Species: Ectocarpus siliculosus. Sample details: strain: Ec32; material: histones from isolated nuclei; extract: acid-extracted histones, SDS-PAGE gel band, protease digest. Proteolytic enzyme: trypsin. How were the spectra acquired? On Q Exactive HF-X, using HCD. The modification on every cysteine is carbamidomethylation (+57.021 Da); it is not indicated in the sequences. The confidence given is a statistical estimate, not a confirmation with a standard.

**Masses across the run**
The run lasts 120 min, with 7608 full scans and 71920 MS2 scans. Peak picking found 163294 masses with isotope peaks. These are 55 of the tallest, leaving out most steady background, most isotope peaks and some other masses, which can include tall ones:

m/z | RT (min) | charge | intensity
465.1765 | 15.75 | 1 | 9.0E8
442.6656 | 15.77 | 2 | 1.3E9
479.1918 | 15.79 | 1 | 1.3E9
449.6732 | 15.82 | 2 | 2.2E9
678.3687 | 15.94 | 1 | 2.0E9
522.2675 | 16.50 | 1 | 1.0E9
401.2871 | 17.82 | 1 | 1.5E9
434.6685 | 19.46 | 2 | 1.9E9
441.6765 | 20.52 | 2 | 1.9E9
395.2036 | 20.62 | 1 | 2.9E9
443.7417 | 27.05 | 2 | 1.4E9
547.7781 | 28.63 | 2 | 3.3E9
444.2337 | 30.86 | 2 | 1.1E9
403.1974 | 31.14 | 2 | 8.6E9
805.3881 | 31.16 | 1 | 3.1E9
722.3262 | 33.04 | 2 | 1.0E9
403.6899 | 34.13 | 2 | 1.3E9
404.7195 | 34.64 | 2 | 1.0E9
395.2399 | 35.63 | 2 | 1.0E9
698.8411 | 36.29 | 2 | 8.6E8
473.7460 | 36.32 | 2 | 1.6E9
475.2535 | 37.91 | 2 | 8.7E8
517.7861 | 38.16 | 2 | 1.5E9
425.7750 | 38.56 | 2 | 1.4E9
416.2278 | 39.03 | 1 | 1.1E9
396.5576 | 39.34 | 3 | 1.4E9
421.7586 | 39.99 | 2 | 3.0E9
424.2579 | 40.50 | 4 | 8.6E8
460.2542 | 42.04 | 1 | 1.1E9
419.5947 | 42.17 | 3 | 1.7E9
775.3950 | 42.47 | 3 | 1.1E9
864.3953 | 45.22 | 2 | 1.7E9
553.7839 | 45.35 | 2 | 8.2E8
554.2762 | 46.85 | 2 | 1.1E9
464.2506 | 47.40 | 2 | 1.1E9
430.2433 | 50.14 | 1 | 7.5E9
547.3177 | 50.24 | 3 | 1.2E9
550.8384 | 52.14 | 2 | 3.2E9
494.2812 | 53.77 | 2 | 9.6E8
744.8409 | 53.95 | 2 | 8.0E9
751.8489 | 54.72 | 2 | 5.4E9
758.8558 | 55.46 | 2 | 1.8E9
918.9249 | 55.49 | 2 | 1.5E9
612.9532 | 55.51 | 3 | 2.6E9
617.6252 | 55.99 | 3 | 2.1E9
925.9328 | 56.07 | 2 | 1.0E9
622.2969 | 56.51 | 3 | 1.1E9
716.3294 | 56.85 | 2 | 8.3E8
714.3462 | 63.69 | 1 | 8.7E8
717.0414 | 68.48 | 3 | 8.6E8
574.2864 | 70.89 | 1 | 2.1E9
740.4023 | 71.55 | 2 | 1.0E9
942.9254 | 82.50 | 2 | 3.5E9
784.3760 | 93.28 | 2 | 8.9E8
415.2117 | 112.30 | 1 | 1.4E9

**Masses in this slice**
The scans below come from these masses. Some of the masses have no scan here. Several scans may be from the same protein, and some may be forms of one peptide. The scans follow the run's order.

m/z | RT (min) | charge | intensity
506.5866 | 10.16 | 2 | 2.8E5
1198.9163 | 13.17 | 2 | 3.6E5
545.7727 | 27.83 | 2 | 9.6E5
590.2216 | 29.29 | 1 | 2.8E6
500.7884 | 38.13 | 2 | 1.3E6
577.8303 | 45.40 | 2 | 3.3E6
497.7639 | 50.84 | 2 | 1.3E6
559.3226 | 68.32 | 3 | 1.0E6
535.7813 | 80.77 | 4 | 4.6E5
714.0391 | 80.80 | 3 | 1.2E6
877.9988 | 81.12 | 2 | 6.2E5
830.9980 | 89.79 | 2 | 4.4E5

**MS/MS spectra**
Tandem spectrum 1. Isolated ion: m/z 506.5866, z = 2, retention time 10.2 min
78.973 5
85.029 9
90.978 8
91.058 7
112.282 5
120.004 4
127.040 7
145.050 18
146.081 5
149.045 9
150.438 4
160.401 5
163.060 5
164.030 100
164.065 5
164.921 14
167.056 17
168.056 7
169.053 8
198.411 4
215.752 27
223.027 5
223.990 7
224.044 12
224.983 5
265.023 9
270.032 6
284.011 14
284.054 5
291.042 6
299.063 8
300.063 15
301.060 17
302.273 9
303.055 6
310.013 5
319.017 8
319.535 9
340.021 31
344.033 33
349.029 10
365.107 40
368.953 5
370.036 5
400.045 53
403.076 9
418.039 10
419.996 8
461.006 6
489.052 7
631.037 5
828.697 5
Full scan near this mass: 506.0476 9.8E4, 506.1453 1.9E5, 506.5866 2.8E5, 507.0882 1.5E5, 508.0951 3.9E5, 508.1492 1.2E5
Top hit: unknown

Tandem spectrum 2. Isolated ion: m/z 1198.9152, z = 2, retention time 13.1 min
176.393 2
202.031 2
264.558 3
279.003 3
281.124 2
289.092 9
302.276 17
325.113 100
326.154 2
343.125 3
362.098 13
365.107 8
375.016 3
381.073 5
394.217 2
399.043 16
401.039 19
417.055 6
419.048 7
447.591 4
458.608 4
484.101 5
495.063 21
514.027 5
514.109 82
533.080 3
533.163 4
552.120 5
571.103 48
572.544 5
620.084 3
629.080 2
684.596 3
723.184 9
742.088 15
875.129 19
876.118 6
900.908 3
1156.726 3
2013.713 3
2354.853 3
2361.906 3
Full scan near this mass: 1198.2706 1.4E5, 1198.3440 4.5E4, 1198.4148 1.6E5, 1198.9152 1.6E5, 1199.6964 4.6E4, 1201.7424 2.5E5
Top hit: no peptide assigned

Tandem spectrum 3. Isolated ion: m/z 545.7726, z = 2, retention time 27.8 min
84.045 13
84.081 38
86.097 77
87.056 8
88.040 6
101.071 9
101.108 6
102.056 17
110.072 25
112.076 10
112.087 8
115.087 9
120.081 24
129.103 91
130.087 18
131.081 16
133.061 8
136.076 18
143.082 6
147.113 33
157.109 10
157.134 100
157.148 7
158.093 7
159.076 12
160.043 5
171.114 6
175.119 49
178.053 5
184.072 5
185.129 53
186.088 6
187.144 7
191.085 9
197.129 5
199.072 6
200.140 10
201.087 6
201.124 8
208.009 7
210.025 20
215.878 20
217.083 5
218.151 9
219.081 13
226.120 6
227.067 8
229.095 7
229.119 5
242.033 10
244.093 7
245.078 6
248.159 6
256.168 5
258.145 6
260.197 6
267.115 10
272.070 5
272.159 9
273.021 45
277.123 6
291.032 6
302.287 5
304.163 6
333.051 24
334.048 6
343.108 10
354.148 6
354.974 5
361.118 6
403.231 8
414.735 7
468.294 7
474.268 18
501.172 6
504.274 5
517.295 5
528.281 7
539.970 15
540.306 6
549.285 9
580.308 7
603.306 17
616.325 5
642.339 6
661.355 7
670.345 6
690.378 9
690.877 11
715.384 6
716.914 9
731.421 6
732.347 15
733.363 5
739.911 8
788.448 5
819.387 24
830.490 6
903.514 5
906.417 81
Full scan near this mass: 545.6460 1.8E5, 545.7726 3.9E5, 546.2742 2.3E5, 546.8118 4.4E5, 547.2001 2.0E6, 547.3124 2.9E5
Top hit: ALSSEEAVER
Assignment confidence: very high, 99%
Peak labels: 175.119 y1 +R, 304.163 y2 +E, 403.231 y3 +V, 474.268 y4 +A, 603.306 y5 +E, 732.347 y6 +E, 819.387 y7 +S, 906.417 y8 +S, 185.129 b2 +AL, 272.159 b3 +S, 157.109 y1-H2O, 158.093 y1-NH3, 157.134 a2, 84.045 immonium E-H2O, 86.097 immonium L/I, 102.056 immonium E, 112.087 immonium R-NH3

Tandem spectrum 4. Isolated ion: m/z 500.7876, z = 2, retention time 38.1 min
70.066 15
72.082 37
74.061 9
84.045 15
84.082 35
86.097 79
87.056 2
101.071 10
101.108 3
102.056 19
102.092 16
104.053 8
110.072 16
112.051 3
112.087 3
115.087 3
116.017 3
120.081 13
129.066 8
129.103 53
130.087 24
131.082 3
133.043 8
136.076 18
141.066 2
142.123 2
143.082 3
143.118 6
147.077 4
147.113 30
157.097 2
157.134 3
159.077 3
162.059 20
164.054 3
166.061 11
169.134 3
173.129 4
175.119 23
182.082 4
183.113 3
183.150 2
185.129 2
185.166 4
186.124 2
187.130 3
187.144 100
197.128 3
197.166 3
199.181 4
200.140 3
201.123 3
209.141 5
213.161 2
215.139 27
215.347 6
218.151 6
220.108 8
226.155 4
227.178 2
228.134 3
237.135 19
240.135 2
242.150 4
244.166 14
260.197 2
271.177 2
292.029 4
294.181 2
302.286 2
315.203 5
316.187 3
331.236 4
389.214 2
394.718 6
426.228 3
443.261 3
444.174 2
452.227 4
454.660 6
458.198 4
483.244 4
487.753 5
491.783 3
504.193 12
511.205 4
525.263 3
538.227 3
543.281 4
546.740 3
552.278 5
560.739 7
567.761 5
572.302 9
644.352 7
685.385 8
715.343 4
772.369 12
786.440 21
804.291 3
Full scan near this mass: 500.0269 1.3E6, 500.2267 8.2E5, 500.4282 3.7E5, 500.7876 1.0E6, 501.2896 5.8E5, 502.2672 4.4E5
Top hit: TLTLEQAPK
Assignment confidence: very high, 99%
Peak labels: 147.113 y1 +K, 244.166 y2 +P, 315.203 y3 +A, 443.261 y4 +Q, 572.302 y5 +E, 685.385 y6 +L, 786.440 y7 +T, 215.139 b2 +TL, 316.187 b3 +T, 129.103 y1-H2O, 130.087 y1-NH3, 226.155 y2-H2O, 197.128 b2-H2O, 74.061 a1, 187.144 a2, 491.783 prec-H2O 2+, 70.066 immonium P, 84.045 immonium E-H2O, 84.082 immonium K-NH3, 86.097 immonium L/I, 101.071 immonium Q, 101.108 immonium K, 102.056 immonium E

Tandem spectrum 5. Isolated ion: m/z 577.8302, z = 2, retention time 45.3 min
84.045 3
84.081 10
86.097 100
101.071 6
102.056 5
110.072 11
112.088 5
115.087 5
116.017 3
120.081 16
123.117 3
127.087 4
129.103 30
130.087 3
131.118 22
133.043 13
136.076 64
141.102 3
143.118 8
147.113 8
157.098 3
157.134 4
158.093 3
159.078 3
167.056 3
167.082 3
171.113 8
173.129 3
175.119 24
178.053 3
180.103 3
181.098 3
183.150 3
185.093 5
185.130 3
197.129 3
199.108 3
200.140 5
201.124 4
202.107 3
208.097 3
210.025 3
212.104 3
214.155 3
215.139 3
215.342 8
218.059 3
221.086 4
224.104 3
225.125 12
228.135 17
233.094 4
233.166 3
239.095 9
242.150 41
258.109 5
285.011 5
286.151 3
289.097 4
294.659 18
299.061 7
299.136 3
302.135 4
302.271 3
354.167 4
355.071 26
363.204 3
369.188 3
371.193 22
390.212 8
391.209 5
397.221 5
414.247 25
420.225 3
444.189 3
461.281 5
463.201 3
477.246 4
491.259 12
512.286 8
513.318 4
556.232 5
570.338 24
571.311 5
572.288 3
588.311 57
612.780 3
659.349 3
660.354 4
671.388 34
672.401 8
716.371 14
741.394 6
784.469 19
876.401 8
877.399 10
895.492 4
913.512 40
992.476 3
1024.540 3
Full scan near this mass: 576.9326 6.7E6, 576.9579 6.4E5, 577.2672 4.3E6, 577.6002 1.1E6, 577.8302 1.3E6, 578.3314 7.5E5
Top hit: LQELTGVPAAR
Assignment confidence: very high, 99%
Peak labels: 175.119 y1 +R, 414.247 y4 +PAA, 513.318 y5 +V, 570.338 y6 +G, 671.388 y7 +T, 784.469 y8 +L, 913.512 y9 +E, 242.150 b2 +LQ, 371.193 b3 +E, 158.093 y1-NH3, 397.221 y4-NH3, 1024.540 y10-NH3, 512.286 y10-H2O 2+, 225.125 b2-NH3, 354.167 b3-NH3, 214.155 a2, 84.045 immonium E-H2O, 86.097 immonium L/I, 101.071 immonium Q, 102.056 immonium E, 112.088 immonium R-NH3
Further peaks fit a co-eluting peptide: GGLYGGPSYCGAPTSQR, charge 3, m/z 576.60; its peaks: 228.135 b3, 390.212 y3, 491.259 y4, 588.311 y5, 659.349 y6, 716.371 y7, 876.401 y8

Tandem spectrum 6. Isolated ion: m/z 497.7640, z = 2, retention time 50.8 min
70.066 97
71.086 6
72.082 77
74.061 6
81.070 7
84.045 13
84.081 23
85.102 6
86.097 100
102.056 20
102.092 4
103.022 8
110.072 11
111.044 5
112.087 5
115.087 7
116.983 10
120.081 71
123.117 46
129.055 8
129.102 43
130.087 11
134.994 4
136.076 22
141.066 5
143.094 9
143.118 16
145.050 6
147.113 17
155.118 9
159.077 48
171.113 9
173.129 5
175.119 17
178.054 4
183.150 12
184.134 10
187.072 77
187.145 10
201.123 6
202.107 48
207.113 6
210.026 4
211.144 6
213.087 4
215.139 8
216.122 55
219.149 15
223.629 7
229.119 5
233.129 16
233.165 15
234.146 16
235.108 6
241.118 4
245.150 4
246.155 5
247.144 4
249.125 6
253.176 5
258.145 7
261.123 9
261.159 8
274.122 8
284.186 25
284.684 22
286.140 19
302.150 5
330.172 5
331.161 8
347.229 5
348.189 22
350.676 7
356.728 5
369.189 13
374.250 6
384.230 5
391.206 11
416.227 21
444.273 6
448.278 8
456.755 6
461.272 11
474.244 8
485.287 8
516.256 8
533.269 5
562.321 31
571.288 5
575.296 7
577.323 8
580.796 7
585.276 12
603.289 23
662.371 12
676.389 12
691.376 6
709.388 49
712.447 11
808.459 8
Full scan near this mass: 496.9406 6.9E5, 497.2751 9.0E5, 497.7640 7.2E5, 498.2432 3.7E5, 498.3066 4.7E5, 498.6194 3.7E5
Top hit: DAVFTLNSK
Assignment confidence: very high, 99%
Peak labels: 147.113 y1 +K, 234.146 y2 +S, 348.189 y3 +N, 461.272 y4 +L, 562.321 y5 +T, 709.388 y6 +F, 808.459 y7 +V, 187.072 b2 +DA, 286.140 b3 +V, 129.102 y1-H2O, 130.087 y1-NH3, 331.161 y3-NH3, 691.376 y6-H2O, 159.077 a2, 258.145 a3, 72.082 immonium V, 74.061 immonium T, 84.081 immonium K-NH3, 86.097 immonium L/I, 120.081 immonium F

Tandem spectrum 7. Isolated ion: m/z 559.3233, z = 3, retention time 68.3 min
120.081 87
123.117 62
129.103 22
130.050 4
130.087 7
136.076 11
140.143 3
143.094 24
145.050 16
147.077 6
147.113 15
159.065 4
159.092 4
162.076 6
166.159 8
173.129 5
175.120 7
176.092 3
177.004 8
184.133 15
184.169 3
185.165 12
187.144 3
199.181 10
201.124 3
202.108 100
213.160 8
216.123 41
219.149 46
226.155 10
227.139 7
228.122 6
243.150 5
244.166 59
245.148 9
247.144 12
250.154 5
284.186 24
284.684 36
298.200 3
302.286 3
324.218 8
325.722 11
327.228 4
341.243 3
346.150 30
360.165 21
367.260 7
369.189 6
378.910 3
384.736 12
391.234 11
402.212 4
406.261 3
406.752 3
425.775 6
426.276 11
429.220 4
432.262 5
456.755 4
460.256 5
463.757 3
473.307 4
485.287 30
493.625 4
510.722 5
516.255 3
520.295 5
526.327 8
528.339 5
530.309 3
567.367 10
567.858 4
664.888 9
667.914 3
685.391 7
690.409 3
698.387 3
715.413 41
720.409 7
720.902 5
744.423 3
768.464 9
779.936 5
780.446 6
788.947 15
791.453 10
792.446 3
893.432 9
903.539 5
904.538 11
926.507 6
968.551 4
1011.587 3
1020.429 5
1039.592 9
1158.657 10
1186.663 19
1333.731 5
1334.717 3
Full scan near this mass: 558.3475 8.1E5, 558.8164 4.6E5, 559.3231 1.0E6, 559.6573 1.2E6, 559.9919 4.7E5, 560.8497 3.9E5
Top hit: VFTGNRPSLSLLFPK
Assignment confidence: high, 95%
Peak labels: 147.113 y1 +K, 244.166 y2 +P, 391.234 y3 +F, 664.888 y12 2+, 715.413 y13 2+ +T, 788.947 y14 2+ +F, 247.144 b2 +VF, 129.103 y1-H2O, 130.087 y1-NH3, 226.155 y2-H2O, 227.139 y2-NH3, 779.936 y14-H2O 2+, 219.149 a2, 429.220 int(TGNR), 120.081 immonium F

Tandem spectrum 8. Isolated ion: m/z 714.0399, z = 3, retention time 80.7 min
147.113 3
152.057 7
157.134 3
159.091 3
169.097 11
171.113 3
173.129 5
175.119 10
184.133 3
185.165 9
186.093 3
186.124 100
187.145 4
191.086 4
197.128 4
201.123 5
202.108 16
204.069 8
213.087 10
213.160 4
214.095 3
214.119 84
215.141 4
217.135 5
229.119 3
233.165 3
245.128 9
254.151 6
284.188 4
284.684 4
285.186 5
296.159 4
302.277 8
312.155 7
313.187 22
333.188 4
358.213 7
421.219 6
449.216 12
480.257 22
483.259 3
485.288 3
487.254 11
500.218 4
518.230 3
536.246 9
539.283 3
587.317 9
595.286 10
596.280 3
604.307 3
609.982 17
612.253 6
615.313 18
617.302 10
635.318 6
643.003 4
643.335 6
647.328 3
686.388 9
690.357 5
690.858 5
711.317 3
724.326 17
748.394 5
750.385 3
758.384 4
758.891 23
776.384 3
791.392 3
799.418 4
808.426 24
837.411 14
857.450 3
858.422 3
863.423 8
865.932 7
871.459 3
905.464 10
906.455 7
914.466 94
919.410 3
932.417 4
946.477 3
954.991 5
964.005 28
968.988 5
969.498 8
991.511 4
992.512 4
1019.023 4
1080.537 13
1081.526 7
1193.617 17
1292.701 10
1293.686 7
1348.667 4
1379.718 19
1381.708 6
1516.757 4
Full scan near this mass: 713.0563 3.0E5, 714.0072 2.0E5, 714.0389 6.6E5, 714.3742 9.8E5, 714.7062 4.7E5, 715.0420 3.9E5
Top hit: NVVPDVHSVLDKIEDFSAR
Assignment confidence: very high, 99%
Peak labels: 175.119 y1 +R, 333.188 y3 +SA, 480.257 y4 +F, 595.286 y5 +D, 724.326 y6 +E, 837.411 y7 +I, 483.259 y8 2+ +K, 1080.537 y9 +D, 1193.617 y10 +L, 1379.718 y12 +SV, 690.357 y12 2+, 758.891 y13 2+ +H, 808.426 y14 2+ +V, 865.932 y15 2+ +D, 914.466 y16 2+ +P, 609.982 y16 3+, 964.005 y17 2+ +V, 643.003 y17 3+, 214.119 b2 +NV, 313.187 b3 +V, 750.385 y13-NH3 2+, 799.418 y14-H2O 2+, 905.464 y16-H2O 2+, 954.991 y17-H2O 2+, 296.159 b3-NH3, 186.124 a2, 185.165 int(VL-CO), 197.128 int(VP), 201.123 int(LD-CO), 213.087 int(PD), 213.160 int(VL), 229.119 int(LD), 312.155 int(VPD), 449.216 int(PDVH), 536.246 int(PDVHS), 635.318 int(PDVHSV), 643.335 y17 3+ isotope, 690.858 y12 2+ isotope

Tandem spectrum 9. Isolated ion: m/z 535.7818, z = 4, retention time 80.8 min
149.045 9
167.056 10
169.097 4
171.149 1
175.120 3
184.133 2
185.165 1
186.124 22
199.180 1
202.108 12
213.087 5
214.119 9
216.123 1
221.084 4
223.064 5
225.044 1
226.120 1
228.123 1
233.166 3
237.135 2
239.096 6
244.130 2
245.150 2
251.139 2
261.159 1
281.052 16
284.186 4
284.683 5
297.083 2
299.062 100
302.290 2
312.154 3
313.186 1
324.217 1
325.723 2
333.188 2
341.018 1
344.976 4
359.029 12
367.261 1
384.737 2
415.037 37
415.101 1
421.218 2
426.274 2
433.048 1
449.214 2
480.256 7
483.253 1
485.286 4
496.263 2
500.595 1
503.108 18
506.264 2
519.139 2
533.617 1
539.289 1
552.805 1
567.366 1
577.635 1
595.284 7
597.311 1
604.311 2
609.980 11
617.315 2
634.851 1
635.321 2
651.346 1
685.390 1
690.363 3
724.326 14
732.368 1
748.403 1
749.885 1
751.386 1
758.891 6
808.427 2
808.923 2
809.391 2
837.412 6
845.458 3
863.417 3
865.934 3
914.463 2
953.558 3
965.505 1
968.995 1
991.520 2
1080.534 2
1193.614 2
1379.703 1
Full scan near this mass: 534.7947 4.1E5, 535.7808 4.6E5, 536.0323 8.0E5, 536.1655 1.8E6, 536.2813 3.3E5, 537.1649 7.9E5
The same neutral mass as scan 8, at another charge and at about the same time. Recurring here: scan 8's y10, y12, y12 2+, y13 2+, y14 2+, y15 2+, y16 2+ and y16 3+.
Top hit: NVVPDVHSVLDKIEDFSAR
Assignment confidence: very high, 99%
Peak labels: 175.120 y1 +R, 333.188 y3 +SA, 480.256 y4 +F, 595.284 y5 +D, 724.326 y6 +E, 837.412 y7 +I, 965.505 y8 +K, 483.253 y8 2+, 1080.534 y9 +D, 1193.614 y10 +L, 597.311 y10 2+, 1379.703 y12 +SV, 690.363 y12 2+, 758.891 y13 2+ +H, 506.264 y13 3+, 808.427 y14 2+ +V, 539.289 y14 3+, 865.934 y15 2+ +D, 577.635 y15 3+, 914.463 y16 2+ +P, 609.980 y16 3+, 214.119 b2 +NV, 313.186 b3 +V, 749.885 y13-H2O 2+, 186.124 a2, 312.154 int(VPD), 449.214 int(PDVH), 808.923 y14 2+ isotope

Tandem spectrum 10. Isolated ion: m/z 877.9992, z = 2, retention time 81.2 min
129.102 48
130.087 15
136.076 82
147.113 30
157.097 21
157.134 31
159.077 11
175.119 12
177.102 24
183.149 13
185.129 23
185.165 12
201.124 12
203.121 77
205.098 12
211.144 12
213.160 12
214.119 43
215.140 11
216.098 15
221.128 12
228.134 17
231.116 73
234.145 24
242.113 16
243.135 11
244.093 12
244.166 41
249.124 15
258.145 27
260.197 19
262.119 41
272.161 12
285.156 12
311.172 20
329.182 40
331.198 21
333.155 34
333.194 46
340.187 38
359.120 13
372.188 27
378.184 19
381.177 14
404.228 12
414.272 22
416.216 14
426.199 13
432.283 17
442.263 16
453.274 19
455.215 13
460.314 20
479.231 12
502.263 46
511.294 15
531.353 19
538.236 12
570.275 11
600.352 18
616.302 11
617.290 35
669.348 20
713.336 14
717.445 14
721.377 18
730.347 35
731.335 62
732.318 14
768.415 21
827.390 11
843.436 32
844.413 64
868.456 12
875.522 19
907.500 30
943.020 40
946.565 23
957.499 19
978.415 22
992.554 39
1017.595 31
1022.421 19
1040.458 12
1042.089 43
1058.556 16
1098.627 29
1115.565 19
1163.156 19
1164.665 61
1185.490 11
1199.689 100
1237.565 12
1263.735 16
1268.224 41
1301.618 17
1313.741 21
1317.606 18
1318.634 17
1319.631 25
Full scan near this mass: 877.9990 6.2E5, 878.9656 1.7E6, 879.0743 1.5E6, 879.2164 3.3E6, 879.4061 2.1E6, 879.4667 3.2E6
Top hit: AISGLNPEETLVVVVSK
Assignment confidence: very high, 99%
Peak labels: 147.113 y1 +K, 234.145 y2 +S, 432.283 y4 +VV, 531.353 y5 +V, 1199.689 y11, 600.352 y11 2+, 1313.741 y12 +N, 185.129 b2 +AI, 272.161 b3 +S, 329.182 b4 +G, 442.263 b5 +L, 129.102 y1-H2O, 130.087 y1-NH3, 414.272 y4-H2O, 311.172 b4-H2O, 157.134 a2, 244.166 a3

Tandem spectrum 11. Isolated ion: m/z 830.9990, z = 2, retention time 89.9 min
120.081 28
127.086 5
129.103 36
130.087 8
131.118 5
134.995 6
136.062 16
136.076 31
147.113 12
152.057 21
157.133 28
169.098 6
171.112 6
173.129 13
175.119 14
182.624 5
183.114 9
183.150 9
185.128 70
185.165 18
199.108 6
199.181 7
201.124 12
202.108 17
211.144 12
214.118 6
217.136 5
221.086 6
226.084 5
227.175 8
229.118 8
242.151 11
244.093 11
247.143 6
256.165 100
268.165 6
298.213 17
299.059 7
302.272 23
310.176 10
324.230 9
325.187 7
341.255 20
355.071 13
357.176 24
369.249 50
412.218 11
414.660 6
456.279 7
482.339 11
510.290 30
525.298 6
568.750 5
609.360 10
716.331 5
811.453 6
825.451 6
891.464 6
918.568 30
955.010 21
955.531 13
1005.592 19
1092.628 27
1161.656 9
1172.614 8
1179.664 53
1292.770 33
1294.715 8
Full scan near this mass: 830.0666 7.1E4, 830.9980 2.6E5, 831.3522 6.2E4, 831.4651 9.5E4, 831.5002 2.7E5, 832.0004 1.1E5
Top hit: ALALLSSSPVLVSLYK
Assignment confidence: very high, 99%
Peak labels: 147.113 y1 +K, 310.176 y2 +Y, 510.290 y4 +SL, 609.360 y5 +V, 918.568 y8 +PVL, 1005.592 y9 +S, 1092.628 y10 +S, 1179.664 y11 +S, 185.128 b2 +AL, 256.165 b3 +A, 369.249 b4 +L, 482.339 b5 +L, 129.103 y1-H2O, 130.087 y1-NH3, 1161.656 y11-H2O, 157.133 a2, 341.255 a4, 173.129 int(LS-CO), 183.114 int(LS-H2O), 199.181 int(LL-CO), 201.124 int(LS), 227.175 int(LL), 298.213 int(LAL), 136.076 immonium Y

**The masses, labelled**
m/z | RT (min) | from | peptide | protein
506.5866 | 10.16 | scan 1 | unlabelled | -
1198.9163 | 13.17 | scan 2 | unlabelled | -
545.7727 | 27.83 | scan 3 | ALSSEEAVER | Uncharacterized protein (D7FIG6)
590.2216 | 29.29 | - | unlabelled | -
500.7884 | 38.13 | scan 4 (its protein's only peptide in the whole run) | TLTLEQAPK | ubiquitinyl hydrolase 1 (D7FJX3) (rests on one peptide)
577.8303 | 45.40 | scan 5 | LQELTGVPAAR | Ubiquitin carboxyl-terminal hydrolase (D7FPW5)
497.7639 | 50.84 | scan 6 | DAVFTLNSK | Ubiquitin carboxyl-terminal hydrolase (D7FPW5)
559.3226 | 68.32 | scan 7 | VFTGNRPSLSLLFPK | Glucose-6-phosphate isomerase (D8LQV8)
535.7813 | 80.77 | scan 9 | NVVPDVHSVLDKIEDFSAR | Glucose-6-phosphate isomerase (D8LQV8)
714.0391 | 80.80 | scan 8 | NVVPDVHSVLDKIEDFSAR | Glucose-6-phosphate isomerase (D8LQV8)
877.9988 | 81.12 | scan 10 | AISGLNPEETLVVVVSK | Glucose-6-phosphate isomerase (D8LQV8)
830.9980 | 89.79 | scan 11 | ALALLSSSPVLVSLYK | Uncharacterized protein (D7FIG6)

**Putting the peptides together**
- Scans 3 and 11: 2 peptides of Uncharacterized protein (Esi_0120_0041, D7FIG6). These scans cover residues 420-445 of its 1118 residues.
- Scans 5 and 6: 2 peptides of Ubiquitin carboxyl-terminal hydrolase (Esi_0002_0014, D7FPW5). These scans cover residues 29-39 and 364-372 of its 638 residues.
- Scans 7, 8, 9 and 10: 3 peptides of Glucose-6-phosphate isomerase (Esi_0060_0128, D8LQV8). These scans cover residues 110-128, 193-209 and 464-478 of its 559 residues.